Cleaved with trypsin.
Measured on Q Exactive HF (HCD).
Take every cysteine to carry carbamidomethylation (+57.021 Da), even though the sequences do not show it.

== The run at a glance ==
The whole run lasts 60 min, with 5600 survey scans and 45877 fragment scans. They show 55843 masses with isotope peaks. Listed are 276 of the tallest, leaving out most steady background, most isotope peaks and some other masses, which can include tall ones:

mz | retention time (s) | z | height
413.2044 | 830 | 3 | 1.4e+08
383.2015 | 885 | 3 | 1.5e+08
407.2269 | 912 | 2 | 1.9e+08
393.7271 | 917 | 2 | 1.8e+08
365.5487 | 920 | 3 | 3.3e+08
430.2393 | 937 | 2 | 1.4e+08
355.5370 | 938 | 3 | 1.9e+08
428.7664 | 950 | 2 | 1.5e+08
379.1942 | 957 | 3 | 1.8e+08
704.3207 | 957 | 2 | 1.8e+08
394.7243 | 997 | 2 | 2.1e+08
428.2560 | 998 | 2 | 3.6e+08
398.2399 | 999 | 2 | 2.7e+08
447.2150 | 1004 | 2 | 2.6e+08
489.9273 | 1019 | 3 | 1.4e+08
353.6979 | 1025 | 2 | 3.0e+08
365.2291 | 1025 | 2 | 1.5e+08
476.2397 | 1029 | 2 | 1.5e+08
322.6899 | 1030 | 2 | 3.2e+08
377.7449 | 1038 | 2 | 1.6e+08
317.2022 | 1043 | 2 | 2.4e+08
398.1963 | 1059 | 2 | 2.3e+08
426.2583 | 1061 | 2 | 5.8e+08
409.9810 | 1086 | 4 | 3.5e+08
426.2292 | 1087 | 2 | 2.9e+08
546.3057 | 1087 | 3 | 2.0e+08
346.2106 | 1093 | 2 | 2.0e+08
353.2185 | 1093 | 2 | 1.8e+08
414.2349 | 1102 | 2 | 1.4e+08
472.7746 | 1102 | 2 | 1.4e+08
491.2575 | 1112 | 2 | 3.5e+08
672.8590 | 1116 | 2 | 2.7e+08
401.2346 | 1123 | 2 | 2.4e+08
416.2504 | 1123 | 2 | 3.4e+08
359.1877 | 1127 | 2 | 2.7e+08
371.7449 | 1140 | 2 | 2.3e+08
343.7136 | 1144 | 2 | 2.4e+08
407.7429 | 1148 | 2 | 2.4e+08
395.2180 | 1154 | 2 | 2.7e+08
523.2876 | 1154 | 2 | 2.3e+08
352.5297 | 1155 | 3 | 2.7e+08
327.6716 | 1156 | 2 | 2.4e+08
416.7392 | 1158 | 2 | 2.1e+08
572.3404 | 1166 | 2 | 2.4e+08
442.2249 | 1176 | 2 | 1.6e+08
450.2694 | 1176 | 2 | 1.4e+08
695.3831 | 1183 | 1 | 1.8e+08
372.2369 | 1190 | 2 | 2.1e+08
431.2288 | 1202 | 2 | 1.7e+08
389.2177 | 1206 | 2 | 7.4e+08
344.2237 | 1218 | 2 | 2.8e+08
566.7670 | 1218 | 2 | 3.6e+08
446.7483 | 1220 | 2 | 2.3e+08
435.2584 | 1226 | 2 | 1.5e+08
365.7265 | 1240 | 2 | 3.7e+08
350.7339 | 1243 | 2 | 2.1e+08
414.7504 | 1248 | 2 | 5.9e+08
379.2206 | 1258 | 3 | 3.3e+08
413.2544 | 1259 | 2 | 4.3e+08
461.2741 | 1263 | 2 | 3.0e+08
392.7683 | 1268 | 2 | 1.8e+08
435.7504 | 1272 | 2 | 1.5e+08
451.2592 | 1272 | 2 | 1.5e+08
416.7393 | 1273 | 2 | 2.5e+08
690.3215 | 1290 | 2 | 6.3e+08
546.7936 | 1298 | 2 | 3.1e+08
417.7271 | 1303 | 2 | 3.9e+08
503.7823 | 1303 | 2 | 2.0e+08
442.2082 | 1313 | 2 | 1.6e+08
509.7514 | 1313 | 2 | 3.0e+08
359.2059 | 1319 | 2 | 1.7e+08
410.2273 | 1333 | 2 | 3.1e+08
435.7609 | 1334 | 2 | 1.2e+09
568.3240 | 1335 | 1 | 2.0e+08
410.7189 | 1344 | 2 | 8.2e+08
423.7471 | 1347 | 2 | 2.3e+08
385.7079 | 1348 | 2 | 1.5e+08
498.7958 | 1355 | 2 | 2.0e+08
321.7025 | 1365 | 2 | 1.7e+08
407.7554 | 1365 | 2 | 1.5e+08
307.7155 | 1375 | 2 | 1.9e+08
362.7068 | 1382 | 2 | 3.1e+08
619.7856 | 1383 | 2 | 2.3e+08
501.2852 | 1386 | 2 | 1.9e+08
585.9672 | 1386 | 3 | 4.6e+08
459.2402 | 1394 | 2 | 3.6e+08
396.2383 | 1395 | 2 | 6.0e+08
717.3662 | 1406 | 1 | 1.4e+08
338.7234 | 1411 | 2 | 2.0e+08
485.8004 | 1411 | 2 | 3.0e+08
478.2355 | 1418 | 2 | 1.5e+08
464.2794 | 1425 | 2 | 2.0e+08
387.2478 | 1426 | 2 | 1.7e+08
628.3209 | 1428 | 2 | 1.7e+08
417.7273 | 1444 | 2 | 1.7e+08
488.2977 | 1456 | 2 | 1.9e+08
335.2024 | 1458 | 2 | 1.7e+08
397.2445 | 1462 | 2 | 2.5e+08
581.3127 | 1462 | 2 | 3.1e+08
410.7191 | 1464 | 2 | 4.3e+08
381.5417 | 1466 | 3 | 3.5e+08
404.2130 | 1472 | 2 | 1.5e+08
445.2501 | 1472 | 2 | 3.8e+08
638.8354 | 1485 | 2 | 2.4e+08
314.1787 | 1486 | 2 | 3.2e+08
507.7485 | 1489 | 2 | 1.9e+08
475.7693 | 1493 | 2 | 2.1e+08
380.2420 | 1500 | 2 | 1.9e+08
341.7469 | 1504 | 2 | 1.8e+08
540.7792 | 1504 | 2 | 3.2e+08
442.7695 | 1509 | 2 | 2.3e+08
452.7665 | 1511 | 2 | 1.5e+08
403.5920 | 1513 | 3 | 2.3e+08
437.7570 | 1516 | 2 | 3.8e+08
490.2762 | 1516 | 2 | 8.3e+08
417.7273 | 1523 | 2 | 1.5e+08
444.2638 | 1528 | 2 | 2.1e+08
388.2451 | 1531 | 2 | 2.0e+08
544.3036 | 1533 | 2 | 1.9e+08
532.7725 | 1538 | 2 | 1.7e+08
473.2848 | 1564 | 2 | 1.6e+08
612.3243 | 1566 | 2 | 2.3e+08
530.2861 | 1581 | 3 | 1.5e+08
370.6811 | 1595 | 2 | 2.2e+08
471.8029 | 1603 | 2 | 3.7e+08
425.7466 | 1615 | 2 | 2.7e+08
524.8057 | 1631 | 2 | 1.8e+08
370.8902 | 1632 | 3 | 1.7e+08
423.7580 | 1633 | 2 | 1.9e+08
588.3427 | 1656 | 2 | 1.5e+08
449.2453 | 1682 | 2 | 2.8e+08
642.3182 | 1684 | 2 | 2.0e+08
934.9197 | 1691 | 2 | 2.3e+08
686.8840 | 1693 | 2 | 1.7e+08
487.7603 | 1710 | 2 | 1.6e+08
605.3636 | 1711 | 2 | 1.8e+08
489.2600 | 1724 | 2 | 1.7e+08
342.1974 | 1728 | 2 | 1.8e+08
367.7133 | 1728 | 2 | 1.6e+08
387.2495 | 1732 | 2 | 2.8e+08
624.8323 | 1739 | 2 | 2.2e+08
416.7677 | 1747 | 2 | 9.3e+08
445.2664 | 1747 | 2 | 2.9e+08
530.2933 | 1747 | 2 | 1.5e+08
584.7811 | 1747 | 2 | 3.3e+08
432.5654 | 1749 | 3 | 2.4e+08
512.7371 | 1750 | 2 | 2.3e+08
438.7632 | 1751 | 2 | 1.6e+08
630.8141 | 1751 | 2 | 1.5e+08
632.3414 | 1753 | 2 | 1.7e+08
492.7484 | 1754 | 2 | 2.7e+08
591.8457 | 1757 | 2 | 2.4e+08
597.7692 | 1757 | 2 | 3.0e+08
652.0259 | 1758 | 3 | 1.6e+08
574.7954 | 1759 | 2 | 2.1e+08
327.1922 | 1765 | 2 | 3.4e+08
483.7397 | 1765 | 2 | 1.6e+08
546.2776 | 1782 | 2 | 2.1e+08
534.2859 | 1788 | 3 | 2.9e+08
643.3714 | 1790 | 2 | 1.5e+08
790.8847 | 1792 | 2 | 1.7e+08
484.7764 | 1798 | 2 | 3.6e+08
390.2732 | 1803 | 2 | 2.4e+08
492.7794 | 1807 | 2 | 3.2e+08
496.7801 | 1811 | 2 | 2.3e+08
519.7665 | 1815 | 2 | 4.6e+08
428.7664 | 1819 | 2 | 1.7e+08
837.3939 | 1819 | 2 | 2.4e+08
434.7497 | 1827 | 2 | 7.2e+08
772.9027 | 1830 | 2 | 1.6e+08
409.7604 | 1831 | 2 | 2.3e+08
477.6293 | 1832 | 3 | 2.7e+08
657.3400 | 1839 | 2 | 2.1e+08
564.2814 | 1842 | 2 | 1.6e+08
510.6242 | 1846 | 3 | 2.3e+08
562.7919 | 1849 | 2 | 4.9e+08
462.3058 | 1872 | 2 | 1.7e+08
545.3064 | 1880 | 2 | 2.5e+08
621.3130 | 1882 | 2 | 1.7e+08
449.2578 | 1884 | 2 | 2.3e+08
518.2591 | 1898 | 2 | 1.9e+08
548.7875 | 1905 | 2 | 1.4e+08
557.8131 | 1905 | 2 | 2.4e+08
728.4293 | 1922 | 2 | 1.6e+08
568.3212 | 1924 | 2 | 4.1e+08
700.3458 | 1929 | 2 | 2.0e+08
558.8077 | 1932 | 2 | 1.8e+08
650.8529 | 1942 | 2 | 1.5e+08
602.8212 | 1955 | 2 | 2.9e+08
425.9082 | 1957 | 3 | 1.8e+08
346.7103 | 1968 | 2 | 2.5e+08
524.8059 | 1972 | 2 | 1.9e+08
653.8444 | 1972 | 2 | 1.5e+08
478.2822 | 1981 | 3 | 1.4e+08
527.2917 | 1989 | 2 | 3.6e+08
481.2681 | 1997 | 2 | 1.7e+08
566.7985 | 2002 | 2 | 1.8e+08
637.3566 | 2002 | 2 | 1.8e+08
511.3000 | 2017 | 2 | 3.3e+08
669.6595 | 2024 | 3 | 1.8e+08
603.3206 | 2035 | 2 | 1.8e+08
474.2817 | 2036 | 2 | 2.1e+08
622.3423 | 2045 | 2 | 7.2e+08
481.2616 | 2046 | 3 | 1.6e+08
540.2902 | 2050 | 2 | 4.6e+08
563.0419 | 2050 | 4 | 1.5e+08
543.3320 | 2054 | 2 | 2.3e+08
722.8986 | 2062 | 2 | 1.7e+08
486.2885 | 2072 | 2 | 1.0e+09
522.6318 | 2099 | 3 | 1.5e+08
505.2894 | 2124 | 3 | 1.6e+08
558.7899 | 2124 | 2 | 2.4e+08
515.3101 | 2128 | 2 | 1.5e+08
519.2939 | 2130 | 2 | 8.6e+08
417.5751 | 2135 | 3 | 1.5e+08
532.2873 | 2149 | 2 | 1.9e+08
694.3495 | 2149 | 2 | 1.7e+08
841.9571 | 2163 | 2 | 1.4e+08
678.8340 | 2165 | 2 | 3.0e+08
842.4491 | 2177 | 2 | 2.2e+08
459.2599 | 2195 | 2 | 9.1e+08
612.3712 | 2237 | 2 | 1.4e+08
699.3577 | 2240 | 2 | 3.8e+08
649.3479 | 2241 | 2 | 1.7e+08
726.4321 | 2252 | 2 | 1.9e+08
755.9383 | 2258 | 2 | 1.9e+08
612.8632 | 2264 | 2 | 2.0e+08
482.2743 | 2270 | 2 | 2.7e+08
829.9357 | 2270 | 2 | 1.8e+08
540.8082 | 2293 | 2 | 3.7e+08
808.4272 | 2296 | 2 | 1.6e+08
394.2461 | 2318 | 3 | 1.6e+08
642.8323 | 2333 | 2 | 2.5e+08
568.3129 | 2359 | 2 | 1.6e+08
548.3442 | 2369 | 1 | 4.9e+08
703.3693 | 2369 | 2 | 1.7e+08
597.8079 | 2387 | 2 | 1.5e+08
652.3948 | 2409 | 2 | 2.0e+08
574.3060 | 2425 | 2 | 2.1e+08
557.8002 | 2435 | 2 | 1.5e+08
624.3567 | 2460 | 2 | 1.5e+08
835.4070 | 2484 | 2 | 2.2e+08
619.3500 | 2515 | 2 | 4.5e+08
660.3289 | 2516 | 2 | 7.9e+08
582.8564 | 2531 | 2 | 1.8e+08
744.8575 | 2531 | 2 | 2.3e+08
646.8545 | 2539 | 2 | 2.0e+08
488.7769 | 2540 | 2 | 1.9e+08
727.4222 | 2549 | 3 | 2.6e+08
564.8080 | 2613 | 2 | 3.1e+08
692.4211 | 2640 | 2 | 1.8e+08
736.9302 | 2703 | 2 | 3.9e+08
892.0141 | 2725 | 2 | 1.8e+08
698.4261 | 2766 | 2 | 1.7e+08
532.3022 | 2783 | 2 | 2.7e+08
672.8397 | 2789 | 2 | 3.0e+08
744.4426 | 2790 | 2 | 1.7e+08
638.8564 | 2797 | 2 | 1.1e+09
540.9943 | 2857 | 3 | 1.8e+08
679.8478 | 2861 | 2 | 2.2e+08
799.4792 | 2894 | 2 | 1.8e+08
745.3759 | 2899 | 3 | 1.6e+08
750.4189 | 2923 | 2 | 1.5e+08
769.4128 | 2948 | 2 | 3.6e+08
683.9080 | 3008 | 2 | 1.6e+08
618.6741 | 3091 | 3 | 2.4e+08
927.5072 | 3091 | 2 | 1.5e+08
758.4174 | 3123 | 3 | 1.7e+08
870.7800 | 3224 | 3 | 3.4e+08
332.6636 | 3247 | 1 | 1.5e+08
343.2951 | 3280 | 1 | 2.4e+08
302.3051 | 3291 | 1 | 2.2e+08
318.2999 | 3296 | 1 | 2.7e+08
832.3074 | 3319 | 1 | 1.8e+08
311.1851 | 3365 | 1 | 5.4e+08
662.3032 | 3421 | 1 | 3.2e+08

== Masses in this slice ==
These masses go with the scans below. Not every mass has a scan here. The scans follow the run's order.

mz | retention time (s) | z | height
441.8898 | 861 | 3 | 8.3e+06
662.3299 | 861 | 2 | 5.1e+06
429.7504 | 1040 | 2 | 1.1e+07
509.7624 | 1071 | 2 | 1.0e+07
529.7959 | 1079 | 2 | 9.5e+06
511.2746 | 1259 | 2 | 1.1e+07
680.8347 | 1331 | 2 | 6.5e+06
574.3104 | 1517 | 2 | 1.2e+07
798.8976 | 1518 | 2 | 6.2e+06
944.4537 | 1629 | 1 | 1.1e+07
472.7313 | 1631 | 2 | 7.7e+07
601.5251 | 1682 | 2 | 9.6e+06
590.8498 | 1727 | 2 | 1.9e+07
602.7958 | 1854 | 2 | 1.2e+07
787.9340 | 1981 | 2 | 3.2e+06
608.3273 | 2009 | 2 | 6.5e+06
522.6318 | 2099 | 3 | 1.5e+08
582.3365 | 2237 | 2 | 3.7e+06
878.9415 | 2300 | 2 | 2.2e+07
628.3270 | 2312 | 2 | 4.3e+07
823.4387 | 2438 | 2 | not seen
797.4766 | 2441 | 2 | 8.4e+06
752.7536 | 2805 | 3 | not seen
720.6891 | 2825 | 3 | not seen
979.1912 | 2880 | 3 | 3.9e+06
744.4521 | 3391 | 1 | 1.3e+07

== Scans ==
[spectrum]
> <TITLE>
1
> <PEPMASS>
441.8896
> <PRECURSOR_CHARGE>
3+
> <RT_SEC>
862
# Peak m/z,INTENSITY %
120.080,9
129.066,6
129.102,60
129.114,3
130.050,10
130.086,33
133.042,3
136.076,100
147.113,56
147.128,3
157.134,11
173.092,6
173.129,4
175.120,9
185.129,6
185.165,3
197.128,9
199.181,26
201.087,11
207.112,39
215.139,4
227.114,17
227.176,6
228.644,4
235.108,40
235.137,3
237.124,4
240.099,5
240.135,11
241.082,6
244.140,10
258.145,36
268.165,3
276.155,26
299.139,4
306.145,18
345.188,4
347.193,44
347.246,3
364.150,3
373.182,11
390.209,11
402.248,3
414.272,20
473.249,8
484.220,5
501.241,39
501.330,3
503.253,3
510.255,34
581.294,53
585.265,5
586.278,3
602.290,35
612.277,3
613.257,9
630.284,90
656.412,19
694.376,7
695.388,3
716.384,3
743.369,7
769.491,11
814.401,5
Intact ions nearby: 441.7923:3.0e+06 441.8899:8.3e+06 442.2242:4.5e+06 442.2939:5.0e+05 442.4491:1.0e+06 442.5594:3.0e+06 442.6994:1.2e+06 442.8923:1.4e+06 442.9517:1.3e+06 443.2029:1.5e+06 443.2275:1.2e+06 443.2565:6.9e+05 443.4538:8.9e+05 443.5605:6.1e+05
Identified fragments: 147.11 is y1, 276.16 is y2, 347.19 is y3, 510.26 is y4, 581.29 is y5, 694.38 is y6, 244.14 is b2, 373.18 is b3, 501.24 is b4, 630.28 is b5, 743.37 is b6, 814.40 is b7, 129.10 is y1-H2O, 130.09 is y1-NH3, 258.15 is y2-H2O, 227.11 is b2-NH3, 484.22 is b4-NH3, 612.28 is b5-H2O, 613.26 is b5-NH3, 345.19 is a3, 473.25 is a4, 602.29 is a5, 157.13 is int(IA-CO), 173.09 is int(AE-CO), 185.13 is int(IA), 201.09 is int(AE), 207.11 is int(AY-CO), 235.11 is int(AY), 306.15 is int(AYA), 364.15 is int(YAE), 129.11 is R immonium, 136.08 is Y immonium
Peptide call: SREQEIAYAEK 99%

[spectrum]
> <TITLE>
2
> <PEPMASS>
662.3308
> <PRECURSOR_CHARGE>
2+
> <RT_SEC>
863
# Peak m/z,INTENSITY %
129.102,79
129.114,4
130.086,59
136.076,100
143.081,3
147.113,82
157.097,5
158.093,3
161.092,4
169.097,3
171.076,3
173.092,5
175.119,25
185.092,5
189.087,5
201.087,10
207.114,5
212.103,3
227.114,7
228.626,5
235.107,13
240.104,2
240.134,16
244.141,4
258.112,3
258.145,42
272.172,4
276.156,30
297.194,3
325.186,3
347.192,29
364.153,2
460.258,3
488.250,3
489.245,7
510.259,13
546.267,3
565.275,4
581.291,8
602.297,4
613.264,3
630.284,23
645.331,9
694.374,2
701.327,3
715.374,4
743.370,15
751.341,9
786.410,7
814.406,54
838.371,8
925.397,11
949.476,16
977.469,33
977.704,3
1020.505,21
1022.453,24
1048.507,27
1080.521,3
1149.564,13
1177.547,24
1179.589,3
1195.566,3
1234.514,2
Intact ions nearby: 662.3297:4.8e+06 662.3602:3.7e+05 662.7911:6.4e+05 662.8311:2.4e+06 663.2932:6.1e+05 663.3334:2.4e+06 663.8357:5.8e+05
Same neutral mass as scan 1, in a different charge state and at about the same time. The peaks in common include scan 1's b6, b7, y1, y2, y3, y4, y5 and y6.
Identified fragments: 147.11 is y1, 276.16 is y2, 347.19 is y3, 510.26 is y4, 581.29 is y5, 694.37 is y6, 1080.52 is y9, 244.14 is b2, 630.28 is b5, 743.37 is b6, 814.41 is b7, 977.47 is b8, 1048.51 is b9, 1177.55 is b10, 129.10 is y1-H2O, 130.09 is y1-NH3, 258.15 is y2-H2O, 227.11 is b2-NH3, 613.26 is b5-NH3, 715.37 is a6, 786.41 is a7, 949.48 is a8, 1020.51 is a9, 173.09 is int(AE-CO), 201.09 is int(AE), 207.11 is int(AY-CO), 235.11 is int(AY), 364.15 is int(YAE), 129.11 is R immonium, 136.08 is Y immonium
Peptide call: SREQEIAYAEK 99%

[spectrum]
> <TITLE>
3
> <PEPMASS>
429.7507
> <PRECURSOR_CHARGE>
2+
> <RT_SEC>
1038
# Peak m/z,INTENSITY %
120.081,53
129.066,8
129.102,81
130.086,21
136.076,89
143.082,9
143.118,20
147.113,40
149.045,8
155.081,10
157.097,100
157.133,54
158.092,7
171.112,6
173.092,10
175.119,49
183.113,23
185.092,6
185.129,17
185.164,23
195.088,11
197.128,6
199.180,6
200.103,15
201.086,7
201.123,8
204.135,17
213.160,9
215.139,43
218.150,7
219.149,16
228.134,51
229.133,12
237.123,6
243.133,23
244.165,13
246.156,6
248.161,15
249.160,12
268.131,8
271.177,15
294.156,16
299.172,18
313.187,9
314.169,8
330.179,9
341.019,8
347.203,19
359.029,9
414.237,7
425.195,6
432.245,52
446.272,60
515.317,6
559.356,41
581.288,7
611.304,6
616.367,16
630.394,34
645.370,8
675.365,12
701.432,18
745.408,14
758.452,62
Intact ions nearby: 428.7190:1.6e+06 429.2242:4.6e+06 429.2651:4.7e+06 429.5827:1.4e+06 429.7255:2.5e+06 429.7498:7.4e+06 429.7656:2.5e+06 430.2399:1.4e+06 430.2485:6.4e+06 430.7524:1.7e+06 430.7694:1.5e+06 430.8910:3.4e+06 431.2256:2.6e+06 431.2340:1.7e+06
Identified fragments: 147.11 is y1, 248.16 is y2, 432.25 is y4, 616.37 is y6, 745.41 is y7, 243.13 is b2, 314.17 is b3, 129.10 is y1-H2O, 130.09 is y1-NH3, 414.24 is y4-H2O, 215.14 is a2
Peptide call: IEALPSTK 99%

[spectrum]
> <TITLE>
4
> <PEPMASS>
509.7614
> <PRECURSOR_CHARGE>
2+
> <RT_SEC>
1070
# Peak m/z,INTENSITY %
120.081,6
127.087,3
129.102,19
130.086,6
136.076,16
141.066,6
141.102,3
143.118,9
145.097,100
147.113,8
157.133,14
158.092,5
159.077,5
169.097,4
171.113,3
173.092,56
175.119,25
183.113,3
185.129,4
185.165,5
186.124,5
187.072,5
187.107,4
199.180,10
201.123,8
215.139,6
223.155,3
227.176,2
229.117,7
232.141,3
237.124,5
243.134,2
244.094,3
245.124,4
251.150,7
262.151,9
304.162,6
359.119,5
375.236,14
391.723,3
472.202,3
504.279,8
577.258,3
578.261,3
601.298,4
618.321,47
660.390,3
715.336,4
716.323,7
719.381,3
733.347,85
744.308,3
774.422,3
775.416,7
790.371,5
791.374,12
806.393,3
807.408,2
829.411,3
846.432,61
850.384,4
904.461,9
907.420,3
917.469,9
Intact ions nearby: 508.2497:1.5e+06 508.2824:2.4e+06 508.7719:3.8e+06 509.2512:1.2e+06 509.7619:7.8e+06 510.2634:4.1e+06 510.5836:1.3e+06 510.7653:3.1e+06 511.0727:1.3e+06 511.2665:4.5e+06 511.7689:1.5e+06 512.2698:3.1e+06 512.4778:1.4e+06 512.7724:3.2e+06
Identified fragments: 175.12 is y1, 262.15 is y2, 375.24 is y3, 504.28 is y4, 618.32 is y5, 733.35 is y6, 846.43 is y7, 917.47 is y8, 173.09 is b2, 158.09 is y1-NH3, 245.12 is y2-NH3, 601.30 is y5-NH3, 715.34 is y6-H2O, 716.32 is y6-NH3, 829.41 is y7-NH3, 145.10 is a2, 157.13 is int(AI-CO), 183.11 is int(LS-H2O), 185.13 is int(AI), 201.12 is int(LS), 215.14 is int(EL-CO), 229.12 is int(ID), 243.13 is int(EL), 244.09 is int(NE), 359.12 is int(DNE), 472.20 is int(IDNE)
Peptide call: TAIDNELSR 99%

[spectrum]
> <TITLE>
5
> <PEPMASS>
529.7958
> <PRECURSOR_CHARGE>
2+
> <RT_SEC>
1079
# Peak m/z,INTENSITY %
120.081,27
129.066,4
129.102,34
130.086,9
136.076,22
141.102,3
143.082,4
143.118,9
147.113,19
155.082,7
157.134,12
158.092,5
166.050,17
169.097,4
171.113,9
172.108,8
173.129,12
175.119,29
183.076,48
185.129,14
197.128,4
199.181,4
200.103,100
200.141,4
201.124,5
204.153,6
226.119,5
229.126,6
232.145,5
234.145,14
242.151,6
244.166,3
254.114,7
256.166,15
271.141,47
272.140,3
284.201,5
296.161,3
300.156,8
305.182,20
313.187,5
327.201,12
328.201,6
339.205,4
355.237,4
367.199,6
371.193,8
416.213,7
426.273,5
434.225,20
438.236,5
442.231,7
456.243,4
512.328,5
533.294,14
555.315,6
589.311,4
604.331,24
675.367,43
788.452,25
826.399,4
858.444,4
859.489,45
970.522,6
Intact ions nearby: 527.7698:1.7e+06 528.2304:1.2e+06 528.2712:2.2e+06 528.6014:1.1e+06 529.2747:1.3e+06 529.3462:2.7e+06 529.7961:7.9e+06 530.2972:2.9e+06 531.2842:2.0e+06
Identified fragments: 147.11 is y1, 234.15 is y2, 305.18 is y3, 434.23 is y4, 533.29 is y5, 604.33 is y6, 675.37 is y7, 788.45 is y8, 859.49 is y9, 200.10 is b2, 271.14 is b3, 129.10 is y1-H2O, 130.09 is y1-NH3, 416.21 is y4-H2O, 970.52 is y10-NH3, 183.08 is b2-NH3, 254.11 is b3-NH3, 367.20 is b4-NH3, 438.24 is b5-NH3, 172.11 is a2, 143.08 is int(AA), 143.12 is int(AV-CO), 157.13 is int(AL-CO), 171.11 is int(AV), 185.13 is int(AL), 242.15 is int(AAV), 256.17 is int(ALA), 300.16 is int(AVE), 313.19 is int(QAL), 327.20 is int(ALAA), 355.24 is int(LAAV), 371.19 is int(AAVE)
Peptide call: AQALAAVEASK 99%

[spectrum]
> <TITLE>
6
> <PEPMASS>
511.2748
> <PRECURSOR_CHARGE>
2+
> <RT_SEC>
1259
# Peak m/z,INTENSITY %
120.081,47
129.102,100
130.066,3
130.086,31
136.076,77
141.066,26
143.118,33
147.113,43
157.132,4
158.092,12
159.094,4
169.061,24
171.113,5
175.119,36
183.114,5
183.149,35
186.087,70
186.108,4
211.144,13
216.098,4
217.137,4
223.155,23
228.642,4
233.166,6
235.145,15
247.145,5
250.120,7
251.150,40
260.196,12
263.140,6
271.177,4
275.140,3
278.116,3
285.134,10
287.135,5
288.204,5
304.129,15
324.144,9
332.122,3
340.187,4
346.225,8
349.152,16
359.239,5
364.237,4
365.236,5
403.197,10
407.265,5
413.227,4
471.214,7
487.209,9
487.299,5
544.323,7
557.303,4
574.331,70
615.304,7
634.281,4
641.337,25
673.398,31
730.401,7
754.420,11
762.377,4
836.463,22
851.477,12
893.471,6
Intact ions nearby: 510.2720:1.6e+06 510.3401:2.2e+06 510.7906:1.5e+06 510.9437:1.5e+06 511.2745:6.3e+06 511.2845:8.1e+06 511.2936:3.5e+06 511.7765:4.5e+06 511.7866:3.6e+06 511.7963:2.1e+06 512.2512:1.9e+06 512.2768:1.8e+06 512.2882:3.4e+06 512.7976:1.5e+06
Identified fragments: 175.12 is y1, 288.20 is y2, 359.24 is y3, 487.30 is y4, 574.33 is y5, 673.40 is y6, 836.46 is y7, 186.09 is b2, 349.15 is b3, 271.18 is y2-NH3, 557.30 is y5-NH3, 169.06 is b2-NH3, 332.12 is b3-NH3, 158.09 is a2, 287.14 is int(SQA), 136.08 is Y immonium
Peptide call: ANYVSQALR 99%
Probable co-eluting peptide: KYWHFIK, charge 2, m/z 511.28; its peaks: 147.11 is y1, 260.20 is y2, 407.27 is y3, 544.32 is y4, 615.30 is b4, 730.40 is y5, 762.38 is b5, 893.47 is y6

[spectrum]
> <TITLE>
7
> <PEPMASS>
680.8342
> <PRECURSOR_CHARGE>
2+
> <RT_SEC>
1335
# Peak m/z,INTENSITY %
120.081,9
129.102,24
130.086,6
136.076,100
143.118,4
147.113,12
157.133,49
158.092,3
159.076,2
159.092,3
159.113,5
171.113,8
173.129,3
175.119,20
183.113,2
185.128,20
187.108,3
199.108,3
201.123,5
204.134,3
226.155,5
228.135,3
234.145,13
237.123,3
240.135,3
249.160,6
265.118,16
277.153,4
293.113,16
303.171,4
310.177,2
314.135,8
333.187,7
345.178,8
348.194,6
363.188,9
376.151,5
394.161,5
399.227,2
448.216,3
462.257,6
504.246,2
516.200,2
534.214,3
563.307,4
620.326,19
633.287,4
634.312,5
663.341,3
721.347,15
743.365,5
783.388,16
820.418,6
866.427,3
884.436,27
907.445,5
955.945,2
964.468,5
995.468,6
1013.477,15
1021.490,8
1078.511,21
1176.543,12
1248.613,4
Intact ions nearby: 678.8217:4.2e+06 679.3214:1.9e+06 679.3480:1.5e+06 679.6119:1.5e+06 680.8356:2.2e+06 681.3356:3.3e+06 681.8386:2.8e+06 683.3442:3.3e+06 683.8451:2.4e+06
Identified fragments: 147.11 is y1, 234.15 is y2, 363.19 is y3, 462.26 is y4, 563.31 is y5, 620.33 is y6, 783.39 is y7, 884.44 is y8, 1013.48 is y9, 1176.54 is y10, 185.13 is b2, 348.19 is b3, 129.10 is y1-H2O, 130.09 is y1-NH3, 345.18 is y3-H2O, 866.43 is y8-H2O, 995.47 is y9-H2O, 157.13 is a2, 159.08 is int(GT), 173.13 is int(TV-CO), 183.11 is int(TV-H2O), 201.12 is int(TV), 237.12 is int(TY-CO), 249.16 is int(LY-CO), 265.12 is int(TY), 277.15 is int(LY), 293.11 is int(YE), 376.15 is int(YET-H2O), 394.16 is int(YET), 136.08 is Y immonium
Peptide call: ALYETYGTVESK 99%
Probable co-eluting peptide: IGLGGGSVSSVDTGR, charge 2, m/z 681.35; its peaks: 171.11 is b2, 175.12 is y1, 333.19 is y3, 448.22 is y4, 634.31 is y6, 721.35 is y7, 820.42 is y8, 907.45 is y9, 964.47 is y10, 1021.49 is y11, 1078.51 is y12, 1248.61 is y14

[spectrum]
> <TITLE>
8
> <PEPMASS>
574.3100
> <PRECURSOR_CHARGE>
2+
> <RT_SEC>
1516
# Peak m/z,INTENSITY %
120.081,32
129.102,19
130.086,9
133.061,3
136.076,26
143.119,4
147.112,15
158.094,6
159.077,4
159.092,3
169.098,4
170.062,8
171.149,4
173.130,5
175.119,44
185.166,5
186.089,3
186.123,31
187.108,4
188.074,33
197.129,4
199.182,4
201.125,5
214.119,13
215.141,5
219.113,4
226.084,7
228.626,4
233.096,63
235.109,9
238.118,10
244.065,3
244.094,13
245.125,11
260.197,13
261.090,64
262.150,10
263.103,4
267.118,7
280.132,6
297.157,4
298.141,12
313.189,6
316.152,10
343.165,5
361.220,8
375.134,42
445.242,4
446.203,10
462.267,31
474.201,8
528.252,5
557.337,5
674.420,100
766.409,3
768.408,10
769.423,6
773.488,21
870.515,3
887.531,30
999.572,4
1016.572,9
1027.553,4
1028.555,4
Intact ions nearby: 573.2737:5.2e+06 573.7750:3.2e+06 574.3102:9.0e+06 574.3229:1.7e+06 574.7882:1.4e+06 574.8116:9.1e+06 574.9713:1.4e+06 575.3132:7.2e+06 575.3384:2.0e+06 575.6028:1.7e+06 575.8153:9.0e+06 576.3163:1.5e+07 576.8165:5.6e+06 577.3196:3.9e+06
Identified fragments: 175.12 is y1, 262.15 is y2, 361.22 is y3, 462.27 is y4, 674.42 is y6, 773.49 is y7, 887.53 is y8, 1016.57 is y9, 261.09 is b2, 375.13 is b3, 474.20 is b4, 158.09 is y1-NH3, 245.13 is y2-NH3, 445.24 is y4-NH3, 557.34 is y5-H2O, 233.10 is a2, 169.10 is int(VS-H2O), 173.13 is int(TV-CO), 186.12 is int(NV-CO), 187.11 is int(VS), 197.13 is int(IT-H2O), 201.13 is int(TV), 214.12 is int(NV), 215.14 is int(IT), 226.08 is int(EN-H2O), 244.09 is int(EN), 313.19 is int(NVV)
Peptide call: MENVVITVSR 99%

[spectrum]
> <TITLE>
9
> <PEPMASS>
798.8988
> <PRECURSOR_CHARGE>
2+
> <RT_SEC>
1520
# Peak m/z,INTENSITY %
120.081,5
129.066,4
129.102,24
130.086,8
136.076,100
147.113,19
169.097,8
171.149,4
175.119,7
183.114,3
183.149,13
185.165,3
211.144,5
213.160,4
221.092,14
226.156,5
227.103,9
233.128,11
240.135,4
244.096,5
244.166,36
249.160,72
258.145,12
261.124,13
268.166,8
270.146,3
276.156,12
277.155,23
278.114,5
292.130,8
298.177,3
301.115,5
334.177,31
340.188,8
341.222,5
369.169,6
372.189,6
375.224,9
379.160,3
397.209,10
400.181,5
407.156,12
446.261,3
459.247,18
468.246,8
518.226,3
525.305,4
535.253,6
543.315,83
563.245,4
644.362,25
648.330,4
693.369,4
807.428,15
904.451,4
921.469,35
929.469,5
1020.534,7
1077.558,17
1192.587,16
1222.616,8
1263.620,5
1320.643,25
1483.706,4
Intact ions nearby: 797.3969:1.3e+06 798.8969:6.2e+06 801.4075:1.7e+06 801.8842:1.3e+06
Identified fragments: 147.11 is y1, 276.16 is y2, 375.22 is y3, 446.26 is y4, 543.32 is y5, 644.36 is y6, 807.43 is y7, 921.47 is y8, 1020.53 is y9, 1077.56 is y10, 1192.59 is y11, 1263.62 is y12, 1320.64 is y13, 1483.71 is y14, 277.16 is b2, 334.18 is b3, 129.10 is y1-H2O, 130.09 is y1-NH3, 258.15 is y2-H2O, 525.31 is y5-H2O, 904.45 is y8-NH3, 249.16 is a2, 129.07 is int(GA), 169.10 is int(PA), 221.09 is int(YG), 268.17 is int(PAV), 270.15 is int(TPA), 278.11 is int(NY), 292.13 is int(YGA), 301.12 is int(GADG), 379.16 is int(NYT), 397.21 is int(PAVE), 407.16 is int(YGAD), 136.08 is Y immonium
Peptide call: IYGADGVNYTPAVEK 99%

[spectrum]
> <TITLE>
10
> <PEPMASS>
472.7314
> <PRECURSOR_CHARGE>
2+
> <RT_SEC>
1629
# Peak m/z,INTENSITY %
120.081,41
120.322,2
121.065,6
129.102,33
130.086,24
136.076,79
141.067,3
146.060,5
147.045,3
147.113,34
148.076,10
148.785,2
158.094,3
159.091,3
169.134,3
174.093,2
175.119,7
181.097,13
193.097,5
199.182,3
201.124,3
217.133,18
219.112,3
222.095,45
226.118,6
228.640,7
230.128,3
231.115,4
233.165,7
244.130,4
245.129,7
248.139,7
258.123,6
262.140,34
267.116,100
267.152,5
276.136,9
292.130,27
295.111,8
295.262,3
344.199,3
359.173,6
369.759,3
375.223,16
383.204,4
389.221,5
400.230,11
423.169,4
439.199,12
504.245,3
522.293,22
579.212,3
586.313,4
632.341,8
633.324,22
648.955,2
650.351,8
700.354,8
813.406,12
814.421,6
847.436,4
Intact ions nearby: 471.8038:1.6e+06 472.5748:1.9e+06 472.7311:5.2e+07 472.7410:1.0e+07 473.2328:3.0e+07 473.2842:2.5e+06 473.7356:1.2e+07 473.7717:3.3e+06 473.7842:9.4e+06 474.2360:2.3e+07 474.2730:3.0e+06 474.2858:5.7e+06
Identified fragments: 147.11 is y1, 262.14 is y2, 375.22 is y3, 522.29 is y4, 650.35 is y5, 295.11 is b2, 423.17 is b3, 129.10 is y1-H2O, 130.09 is y1-NH3, 244.13 is y2-H2O, 632.34 is y5-H2O, 633.32 is y5-NH3, 267.12 is a2, 248.14 is int(QF-CO), 276.14 is int(QF), 292.13 is int(YQ), 389.22 is int(QFL), 439.20 is int(YQF), 504.25 is int(QFLD), 120.08 is F immonium, 136.08 is Y immonium
Peptide call: MYQFLDK 99%

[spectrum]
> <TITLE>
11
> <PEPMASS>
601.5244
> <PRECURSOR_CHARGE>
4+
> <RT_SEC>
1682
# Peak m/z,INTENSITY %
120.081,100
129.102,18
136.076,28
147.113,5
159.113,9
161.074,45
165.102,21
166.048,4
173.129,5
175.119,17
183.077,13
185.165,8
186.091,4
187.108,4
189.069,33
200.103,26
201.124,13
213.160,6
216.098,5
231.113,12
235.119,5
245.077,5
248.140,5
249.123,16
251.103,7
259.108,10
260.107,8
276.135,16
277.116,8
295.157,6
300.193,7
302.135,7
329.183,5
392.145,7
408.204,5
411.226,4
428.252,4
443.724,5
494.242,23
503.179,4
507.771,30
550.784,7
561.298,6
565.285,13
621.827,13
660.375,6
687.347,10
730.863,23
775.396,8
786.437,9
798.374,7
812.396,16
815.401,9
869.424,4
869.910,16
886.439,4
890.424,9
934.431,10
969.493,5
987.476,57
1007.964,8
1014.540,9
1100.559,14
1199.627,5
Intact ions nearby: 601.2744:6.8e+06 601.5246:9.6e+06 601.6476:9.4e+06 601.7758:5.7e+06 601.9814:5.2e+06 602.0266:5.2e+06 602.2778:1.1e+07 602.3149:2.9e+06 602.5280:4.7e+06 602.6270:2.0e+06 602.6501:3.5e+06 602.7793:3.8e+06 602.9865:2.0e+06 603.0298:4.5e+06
Identified fragments: 175.12 is y1, 295.16 is y4²⁺, 815.40 is y6, 408.20 is y6²⁺, 886.44 is y7, 443.72 is y7²⁺, 1014.54 is y8, 507.77 is y8²⁺, 565.29 is y9²⁺, 621.83 is y10²⁺, 687.35 is y11²⁺, 730.86 is y12²⁺, 812.40 is y13²⁺, 869.91 is y14²⁺, 934.43 is y15²⁺, 1007.96 is y16²⁺, 189.07 is b2, 260.11 is b3, 798.37 is y6-NH3, 161.07 is a2, 200.10 is int(AQ), 245.08 is int(ED), 248.14 is int(QF-CO), 251.10 is int(YS), 276.14 is int(QF), 392.15 is int(FED), 428.25 is int(IDKA), 120.08 is F immonium, 136.08 is Y immonium
Peptide call: GMAQFEDYSMIDKAPEERER selected as M+1 99%

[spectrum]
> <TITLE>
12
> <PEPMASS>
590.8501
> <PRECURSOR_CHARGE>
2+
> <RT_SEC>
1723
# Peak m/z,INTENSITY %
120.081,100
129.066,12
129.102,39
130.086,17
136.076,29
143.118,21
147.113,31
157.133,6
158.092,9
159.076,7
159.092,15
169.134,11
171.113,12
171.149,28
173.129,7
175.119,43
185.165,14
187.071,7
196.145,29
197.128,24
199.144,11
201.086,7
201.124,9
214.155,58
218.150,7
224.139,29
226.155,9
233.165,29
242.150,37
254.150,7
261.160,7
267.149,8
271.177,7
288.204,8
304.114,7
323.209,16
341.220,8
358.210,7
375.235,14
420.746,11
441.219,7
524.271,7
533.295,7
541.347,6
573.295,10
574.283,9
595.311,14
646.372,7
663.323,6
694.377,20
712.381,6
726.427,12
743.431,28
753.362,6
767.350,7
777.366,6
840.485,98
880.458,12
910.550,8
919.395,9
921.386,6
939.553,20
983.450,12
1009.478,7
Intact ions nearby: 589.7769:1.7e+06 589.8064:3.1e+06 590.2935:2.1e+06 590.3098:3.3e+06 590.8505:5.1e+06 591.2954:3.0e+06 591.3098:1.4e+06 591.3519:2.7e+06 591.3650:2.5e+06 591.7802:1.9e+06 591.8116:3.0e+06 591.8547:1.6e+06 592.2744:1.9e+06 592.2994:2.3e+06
Identified fragments: 147.11 is y1, 533.30 is y5, 267.15 is y5²⁺, 646.37 is y6, 743.43 is y7, 840.49 is y8, 420.75 is y8²⁺, 939.55 is y9, 242.15 is b2, 341.22 is b3, 129.10 is y1-H2O, 130.09 is y1-NH3, 224.14 is b2-H2O, 323.21 is b3-H2O, 214.16 is a2, 524.27 is int(PPLSE), 595.31 is int(PPLSEA)
Peptide call: QIVPPLSEAVK 98%

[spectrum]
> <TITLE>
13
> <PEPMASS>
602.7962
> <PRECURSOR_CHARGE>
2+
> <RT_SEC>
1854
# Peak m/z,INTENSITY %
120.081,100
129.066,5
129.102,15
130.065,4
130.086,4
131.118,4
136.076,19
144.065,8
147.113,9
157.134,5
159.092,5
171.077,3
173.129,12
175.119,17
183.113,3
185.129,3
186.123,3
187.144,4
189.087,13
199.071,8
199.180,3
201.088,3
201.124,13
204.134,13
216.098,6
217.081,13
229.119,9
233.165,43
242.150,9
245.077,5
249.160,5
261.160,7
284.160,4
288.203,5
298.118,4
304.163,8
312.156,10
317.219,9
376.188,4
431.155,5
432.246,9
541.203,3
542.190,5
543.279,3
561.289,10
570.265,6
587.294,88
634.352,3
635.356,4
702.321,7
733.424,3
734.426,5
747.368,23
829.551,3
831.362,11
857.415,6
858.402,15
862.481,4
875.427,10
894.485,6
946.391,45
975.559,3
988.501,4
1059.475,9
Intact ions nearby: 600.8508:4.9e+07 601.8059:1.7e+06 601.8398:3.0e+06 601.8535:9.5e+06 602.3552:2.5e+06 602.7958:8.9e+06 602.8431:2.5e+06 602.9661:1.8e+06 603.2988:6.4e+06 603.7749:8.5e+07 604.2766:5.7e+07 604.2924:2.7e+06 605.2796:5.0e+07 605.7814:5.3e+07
Identified fragments: 147.11 is y1, 204.13 is y2, 317.22 is y3, 432.25 is y4, 561.29 is y5, 747.37 is y6, 875.43 is y7, 217.08 is b2, 129.10 is y1-H2O, 130.09 is y1-NH3, 186.12 is y2-H2O, 543.28 is y5-H2O, 857.42 is y7-H2O, 858.40 is y7-NH3, 199.07 is b2-H2O, 312.16 is b3-H2O, 189.09 is a2, 431.16 is int(WED), 159.09 is W immonium
Peptide call: DTIQWEDLGK 99%
Probable co-eluting peptide: FLDEDPWER, charge 2, m/z 603.78; its peaks: 175.12 is y1, 261.16 is b2, 304.16 is y2, 376.19 is b3, 587.29 is y4, 702.32 is y5, 831.36 is y6, 946.39 is y7, 1059.48 is y8

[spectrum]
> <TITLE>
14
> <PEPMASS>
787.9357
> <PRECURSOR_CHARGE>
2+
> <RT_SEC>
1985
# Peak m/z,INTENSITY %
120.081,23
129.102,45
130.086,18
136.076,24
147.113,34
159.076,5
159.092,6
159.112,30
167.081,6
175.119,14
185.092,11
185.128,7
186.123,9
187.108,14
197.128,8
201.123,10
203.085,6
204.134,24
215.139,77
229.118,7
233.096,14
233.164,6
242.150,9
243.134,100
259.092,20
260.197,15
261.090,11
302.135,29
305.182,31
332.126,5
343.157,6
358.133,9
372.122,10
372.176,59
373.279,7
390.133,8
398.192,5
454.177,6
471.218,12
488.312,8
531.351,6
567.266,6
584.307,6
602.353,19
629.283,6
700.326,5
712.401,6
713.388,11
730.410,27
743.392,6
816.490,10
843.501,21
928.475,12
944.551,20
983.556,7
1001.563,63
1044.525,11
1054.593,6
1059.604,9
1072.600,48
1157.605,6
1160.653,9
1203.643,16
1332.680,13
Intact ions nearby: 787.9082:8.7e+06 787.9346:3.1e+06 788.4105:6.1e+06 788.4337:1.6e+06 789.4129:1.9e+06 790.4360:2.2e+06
Identified fragments: 147.11 is y1, 204.13 is y2, 305.18 is y3, 531.35 is y5, 816.49 is y8, 1059.60 is y10, 1160.65 is y11, 187.11 is b2, 302.14 is b3, 1044.53 is b10, 1157.61 is b11, 129.10 is y1-H2O, 130.09 is y1-NH3, 186.12 is y2-H2O, 159.11 is a2
Peptide call: SVDLTDKGIDLITGK 99%
Probable co-eluting peptide: LEEMAGTIQNDILK, charge 2, m/z 787.91; its peaks: 243.13 is b2, 260.20 is y2, 372.18 is b3, 373.28 is y3, 488.31 is y4, 602.35 is y5, 730.41 is y6, 1001.56 is y9, 1072.60 is y10, 1203.64 is y11, 1332.68 is y12

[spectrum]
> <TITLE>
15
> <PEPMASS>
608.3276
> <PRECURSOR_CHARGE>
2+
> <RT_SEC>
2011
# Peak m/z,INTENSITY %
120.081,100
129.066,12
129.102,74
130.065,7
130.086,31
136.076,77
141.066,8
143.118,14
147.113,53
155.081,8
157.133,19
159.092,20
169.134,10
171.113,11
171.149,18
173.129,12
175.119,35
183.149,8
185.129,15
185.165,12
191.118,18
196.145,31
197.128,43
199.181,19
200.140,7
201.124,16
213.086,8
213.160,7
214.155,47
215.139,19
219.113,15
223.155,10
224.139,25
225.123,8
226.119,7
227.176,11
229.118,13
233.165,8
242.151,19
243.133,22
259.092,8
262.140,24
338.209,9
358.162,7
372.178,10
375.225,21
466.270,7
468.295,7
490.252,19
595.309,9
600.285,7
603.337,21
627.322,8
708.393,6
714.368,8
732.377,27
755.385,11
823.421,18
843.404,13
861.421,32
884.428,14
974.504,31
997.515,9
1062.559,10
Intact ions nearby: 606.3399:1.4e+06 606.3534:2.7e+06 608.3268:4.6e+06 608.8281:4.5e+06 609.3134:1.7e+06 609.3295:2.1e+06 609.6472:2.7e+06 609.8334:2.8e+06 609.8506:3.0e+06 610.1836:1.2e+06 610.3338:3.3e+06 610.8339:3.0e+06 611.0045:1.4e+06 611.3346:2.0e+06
Identified fragments: 147.11 is y1, 262.14 is y2, 375.23 is y3, 490.25 is y4, 603.34 is y5, 732.38 is y6, 861.42 is y7, 974.50 is y8, 242.15 is b2, 129.10 is y1-H2O, 130.09 is y1-NH3, 714.37 is y6-H2O, 843.40 is y7-H2O, 224.14 is b2-H2O, 225.12 is b2-NH3, 338.21 is b3-NH3, 466.27 is b4-H2O, 595.31 is b5-H2O, 708.39 is b6-H2O, 823.42 is b7-H2O, 214.16 is a2, 358.16 is int(ELD), 372.18 is int(LEE)
Peptide call: QLLEELDLDK 99%

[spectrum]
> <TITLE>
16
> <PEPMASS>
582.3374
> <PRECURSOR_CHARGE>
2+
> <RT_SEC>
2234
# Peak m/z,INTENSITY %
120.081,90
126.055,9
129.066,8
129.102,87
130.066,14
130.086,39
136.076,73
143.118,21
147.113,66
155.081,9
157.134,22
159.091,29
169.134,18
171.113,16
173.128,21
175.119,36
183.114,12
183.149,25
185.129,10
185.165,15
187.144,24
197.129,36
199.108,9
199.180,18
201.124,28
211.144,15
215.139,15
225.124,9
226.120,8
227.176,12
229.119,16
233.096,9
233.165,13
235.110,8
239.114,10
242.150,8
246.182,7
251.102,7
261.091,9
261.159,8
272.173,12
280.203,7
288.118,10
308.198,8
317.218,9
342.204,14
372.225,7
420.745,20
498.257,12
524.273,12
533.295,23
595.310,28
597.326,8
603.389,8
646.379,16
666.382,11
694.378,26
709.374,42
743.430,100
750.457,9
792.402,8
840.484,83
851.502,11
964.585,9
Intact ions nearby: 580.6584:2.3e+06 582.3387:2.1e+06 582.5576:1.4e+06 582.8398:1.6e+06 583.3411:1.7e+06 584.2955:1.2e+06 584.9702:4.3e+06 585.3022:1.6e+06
Against scan 12, the neutral mass is about 17.03 Da lighter. The peaks in common include that scan's y1, y5, y6, y7, y8 and y8²⁺. Moved by the same mass: scan 12's b2 to 225.12.
Identified fragments: 147.11 is y1, 246.18 is y2, 317.22 is y3, 533.30 is y5, 646.38 is y6, 743.43 is y7, 840.48 is y8, 420.75 is y8²⁺, 225.12 is b2, 129.10 is y1-H2O, 130.09 is y1-NH3, 197.13 is a2, 288.12 is int(SEA), 308.20 is int(PPL), 498.26 is int(PLSEA), 524.27 is int(PPLSE), 595.31 is int(PPLSEA), 597.33 is int(PLSEAV)
Peptide call: (pyro)-QIVPPLSEAVK 99%

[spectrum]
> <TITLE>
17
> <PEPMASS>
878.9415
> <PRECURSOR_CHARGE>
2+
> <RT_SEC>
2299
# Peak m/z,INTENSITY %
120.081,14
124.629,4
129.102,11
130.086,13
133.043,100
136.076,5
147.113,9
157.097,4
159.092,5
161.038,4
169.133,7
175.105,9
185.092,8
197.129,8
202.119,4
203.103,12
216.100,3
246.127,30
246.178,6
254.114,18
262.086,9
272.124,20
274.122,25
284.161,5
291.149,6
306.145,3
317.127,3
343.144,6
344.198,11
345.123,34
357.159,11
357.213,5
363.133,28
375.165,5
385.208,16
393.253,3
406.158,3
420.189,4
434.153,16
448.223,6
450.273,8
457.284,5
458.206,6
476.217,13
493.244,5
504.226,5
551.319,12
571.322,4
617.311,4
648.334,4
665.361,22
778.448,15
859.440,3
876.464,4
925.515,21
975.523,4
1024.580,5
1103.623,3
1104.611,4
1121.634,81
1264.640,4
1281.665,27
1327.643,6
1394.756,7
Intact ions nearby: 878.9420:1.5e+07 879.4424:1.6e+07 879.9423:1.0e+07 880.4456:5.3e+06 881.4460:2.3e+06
Identified fragments: 147.11 is y1, 246.18 is y2, 393.25 is y3, 450.27 is y4, 551.32 is y5, 665.36 is y6, 778.45 is y7, 925.52 is y8, 1024.58 is y9, 1121.63 is y10, 1281.67 is y11, 1394.76 is y12, 203.10 is b2, 363.13 is b3, 476.22 is b4, 129.10 is y1-H2O, 130.09 is y1-NH3, 648.33 is y6-NH3, 1103.62 is y10-H2O, 1104.61 is y10-NH3, 1264.64 is y11-NH3, 185.09 is b2-H2O, 345.12 is b3-H2O, 458.21 is b4-H2O, 175.11 is a2, 448.22 is a4, 169.13 is int(PV-CO), 197.13 is int(PV), 216.10 is int(NT), 246.13 is int(CL-CO), 262.09 is int(TC), 274.12 is int(CL), 306.15 is int(TGF), 344.20 is int(PVF), 357.16 is int(CPV), 420.19 is int(NTGF), 434.15 is int(CLC), 457.28 is int(PVFI), 504.23 is int(CPVF), 571.32 is int(PVFIN), 120.08 is F immonium, 133.04 is C(cam) immonium
Peptide call: TTCLCPVFINTGFVK 99%

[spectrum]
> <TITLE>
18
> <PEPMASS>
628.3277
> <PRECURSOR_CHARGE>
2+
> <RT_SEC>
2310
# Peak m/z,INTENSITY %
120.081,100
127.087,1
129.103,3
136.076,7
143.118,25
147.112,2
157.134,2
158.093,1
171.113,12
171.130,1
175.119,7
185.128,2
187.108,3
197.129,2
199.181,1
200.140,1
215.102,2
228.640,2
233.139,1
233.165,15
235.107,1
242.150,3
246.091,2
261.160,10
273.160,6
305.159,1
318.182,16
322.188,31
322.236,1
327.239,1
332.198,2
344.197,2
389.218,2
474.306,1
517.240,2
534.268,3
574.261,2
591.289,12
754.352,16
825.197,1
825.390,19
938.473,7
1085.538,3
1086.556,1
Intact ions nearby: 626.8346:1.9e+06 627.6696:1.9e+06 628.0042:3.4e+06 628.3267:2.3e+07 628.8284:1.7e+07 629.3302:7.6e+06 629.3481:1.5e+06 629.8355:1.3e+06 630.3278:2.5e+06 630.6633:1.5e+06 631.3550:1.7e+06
Identified fragments: 175.12 is y1, 322.19 is y2, 534.27 is y4, 591.29 is y5, 754.35 is y6, 825.39 is y7, 938.47 is y8, 1085.54 is y9, 171.11 is b2, 318.18 is b3, 158.09 is y1-NH3, 305.16 is y2-NH3, 517.24 is y4-NH3, 574.26 is y5-NH3, 143.12 is a2, 157.13 is int(LA-CO), 185.13 is int(LA), 233.17 is int(IF-CO), 235.11 is int(AY), 261.16 is int(IF), 332.20 is int(FLA), 120.08 is F immonium, 136.08 is Y immonium
Peptide call: GIFLAYGPDFR 99%

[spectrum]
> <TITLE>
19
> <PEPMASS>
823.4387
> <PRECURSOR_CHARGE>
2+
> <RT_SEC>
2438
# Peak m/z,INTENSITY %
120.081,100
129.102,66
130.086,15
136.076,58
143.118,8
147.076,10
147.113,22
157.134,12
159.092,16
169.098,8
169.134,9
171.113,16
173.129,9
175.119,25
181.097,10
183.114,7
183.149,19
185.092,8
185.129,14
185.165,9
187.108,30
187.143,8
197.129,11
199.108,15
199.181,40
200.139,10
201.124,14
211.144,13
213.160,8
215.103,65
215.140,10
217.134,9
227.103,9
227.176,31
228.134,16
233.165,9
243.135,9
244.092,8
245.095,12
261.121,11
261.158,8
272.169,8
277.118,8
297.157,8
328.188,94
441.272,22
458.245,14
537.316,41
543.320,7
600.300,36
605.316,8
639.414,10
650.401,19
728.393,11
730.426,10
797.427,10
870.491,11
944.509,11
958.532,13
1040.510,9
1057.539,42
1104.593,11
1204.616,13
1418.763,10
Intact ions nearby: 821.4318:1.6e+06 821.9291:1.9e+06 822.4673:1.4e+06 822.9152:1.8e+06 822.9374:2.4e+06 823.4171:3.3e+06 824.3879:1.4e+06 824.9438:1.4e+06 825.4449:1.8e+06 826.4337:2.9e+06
Identified fragments: 147.08 is y1, 261.12 is y2, 600.30 is y5, 728.39 is y6, 1057.54 is y9, 1204.62 is y10, 215.10 is b2, 328.19 is b3, 441.27 is b4, 244.09 is y2-NH3, 1040.51 is y9-NH3, 187.11 is a2, 458.25 is int(PTMK), 120.08 is F immonium
Peptide call: DVLLFPTMKPIENQ selected as M+1 99%

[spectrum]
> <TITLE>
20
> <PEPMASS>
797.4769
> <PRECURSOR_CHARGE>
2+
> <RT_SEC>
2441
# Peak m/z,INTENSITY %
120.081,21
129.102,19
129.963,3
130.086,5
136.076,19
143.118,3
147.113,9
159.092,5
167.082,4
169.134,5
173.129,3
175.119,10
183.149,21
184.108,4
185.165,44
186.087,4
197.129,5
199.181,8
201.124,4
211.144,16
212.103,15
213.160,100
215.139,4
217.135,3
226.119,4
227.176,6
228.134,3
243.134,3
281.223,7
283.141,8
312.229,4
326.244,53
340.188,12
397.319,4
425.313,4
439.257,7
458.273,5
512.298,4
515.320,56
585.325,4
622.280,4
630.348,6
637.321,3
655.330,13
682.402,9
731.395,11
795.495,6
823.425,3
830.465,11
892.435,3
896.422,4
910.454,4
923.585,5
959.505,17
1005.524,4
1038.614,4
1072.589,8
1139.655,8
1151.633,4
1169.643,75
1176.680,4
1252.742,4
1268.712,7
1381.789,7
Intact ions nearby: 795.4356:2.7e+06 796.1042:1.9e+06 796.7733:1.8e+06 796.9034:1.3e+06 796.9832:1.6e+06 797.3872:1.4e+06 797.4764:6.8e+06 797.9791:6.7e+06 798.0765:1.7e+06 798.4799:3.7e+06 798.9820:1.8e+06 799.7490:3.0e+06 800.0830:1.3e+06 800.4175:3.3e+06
Identified fragments: no assignments
Peptide call: unknown

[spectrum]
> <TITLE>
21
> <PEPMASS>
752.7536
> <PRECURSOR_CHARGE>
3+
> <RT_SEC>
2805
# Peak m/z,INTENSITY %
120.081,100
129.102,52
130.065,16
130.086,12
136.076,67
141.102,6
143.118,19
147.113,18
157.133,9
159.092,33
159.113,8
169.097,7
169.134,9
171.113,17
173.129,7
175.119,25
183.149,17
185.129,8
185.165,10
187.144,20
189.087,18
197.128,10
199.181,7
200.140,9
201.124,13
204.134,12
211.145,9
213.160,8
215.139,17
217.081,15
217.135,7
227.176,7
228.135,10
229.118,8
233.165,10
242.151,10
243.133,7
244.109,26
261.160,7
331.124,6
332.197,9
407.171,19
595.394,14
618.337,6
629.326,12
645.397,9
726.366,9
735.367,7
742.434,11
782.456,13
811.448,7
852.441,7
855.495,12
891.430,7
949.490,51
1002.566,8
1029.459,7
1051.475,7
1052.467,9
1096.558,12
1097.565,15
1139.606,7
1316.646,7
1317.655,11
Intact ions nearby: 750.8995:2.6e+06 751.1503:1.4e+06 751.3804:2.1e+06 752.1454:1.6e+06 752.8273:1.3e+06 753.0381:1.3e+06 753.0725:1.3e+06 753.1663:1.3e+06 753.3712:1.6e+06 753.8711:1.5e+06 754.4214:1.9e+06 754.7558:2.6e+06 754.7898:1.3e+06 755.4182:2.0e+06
Identified fragments: 147.11 is y1, 204.13 is y2, 332.20 is y4, 645.40 is y7, 782.46 is y8, 1139.61 is y11, 129.10 is y1-H2O, 130.09 is y1-NH3, 618.34 is y12-NH3²⁺, 726.37 is b7-NH3, 228.14 is int(VGA), 120.08 is F immonium
Peptide call: KSEGDIILFIDEIHTLVGAGK selected as M+1 75%

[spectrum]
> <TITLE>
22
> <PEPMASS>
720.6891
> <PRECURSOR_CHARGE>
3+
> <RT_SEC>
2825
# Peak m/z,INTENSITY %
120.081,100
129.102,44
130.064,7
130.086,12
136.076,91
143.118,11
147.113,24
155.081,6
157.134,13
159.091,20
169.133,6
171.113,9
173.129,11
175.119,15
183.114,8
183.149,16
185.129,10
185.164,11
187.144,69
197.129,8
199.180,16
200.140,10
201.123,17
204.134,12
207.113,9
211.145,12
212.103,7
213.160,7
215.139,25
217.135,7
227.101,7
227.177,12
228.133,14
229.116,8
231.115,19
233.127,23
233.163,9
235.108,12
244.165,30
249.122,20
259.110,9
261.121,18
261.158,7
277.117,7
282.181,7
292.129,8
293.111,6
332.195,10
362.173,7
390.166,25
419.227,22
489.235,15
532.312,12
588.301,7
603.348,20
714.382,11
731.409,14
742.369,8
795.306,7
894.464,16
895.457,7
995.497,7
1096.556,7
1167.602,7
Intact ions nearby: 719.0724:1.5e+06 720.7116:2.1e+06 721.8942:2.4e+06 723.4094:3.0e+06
Identified fragments: no assignments
Peptide call: unidentified

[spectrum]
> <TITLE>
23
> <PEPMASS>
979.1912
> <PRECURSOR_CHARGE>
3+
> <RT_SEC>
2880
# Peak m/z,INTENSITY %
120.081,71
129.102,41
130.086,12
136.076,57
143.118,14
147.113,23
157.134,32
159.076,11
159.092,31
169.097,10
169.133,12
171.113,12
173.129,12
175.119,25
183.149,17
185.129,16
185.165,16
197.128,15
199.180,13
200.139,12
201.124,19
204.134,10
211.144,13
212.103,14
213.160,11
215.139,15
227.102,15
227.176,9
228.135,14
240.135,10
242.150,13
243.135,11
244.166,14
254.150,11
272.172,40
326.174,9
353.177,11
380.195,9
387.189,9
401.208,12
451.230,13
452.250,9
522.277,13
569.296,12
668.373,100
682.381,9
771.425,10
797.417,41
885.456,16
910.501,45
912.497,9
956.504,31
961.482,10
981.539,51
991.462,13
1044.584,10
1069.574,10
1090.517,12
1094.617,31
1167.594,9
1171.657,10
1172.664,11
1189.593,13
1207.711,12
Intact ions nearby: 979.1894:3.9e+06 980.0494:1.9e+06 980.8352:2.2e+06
Identified fragments: 175.12 is y1, 272.17 is y2, 668.37 is y6, 797.42 is y7, 910.50 is y8, 981.54 is y9, 1094.62 is y10, 1207.71 is y11, 387.19 is b4, 771.43 is b8, 956.50 is b10, 1167.59 is b13, 326.17 is y6-NH3²⁺, 169.10 is b2-H2O, 240.14 is b3-H2O, 569.30 is b6-H2O, 682.38 is b7-H2O, 143.12 is int(GL-CO), 157.13 is int(LA-CO), 159.08 is int(SA), 171.11 is int(GL), 173.13 is int(LS-CO), 185.13 is int(LA), 199.18 is int(LL-CO), 201.12 is int(LS), 212.10 is int(PGG), 215.14 is int(EL-CO), 227.10 is int(EP), 227.18 is int(LL), 243.14 is int(EL), 380.20 is int(PGGPA), 451.23 is int(PGGPAA), 120.08 is F immonium
Peptide call: VSAELSLANAPGGPAASSFLLALEPGLEPR selected as M+1 90%

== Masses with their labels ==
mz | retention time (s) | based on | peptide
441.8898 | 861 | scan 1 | SREQEIAYAEK
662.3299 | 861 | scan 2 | SREQEIAYAEK
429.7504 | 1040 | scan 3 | IEALPSTK
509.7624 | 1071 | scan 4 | TAIDNELSR
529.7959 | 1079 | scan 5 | AQALAAVEASK
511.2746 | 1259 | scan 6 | ANYVSQALR
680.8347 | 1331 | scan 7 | ALYETYGTVESK
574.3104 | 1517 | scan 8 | MENVVITVSR
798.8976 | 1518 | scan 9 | IYGADGVNYTPAVEK
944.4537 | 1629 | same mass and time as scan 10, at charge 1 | MYQFLDK
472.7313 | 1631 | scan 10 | MYQFLDK
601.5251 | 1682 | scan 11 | GMAQFEDYSMIDKAPEERER selected as M+1
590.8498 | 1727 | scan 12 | QIVPPLSEAVK
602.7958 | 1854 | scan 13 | DTIQWEDLGK
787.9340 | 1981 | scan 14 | SVDLTDKGIDLITGK
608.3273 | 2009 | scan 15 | QLLEELDLDK
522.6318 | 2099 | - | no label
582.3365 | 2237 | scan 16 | (pyro)-QIVPPLSEAVK
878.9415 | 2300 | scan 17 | TTCLCPVFINTGFVK
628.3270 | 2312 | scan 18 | GIFLAYGPDFR
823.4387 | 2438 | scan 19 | DVLLFPTMKPIENQ selected as M+1
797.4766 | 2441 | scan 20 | no label
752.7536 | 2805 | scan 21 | KSEGDIILFIDEIHTLVGAGK selected as M+1 (uncertain)
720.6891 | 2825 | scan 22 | no label
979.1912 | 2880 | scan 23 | VSAELSLANAPGGPAASSFLLALEPGLEPR selected as M+1
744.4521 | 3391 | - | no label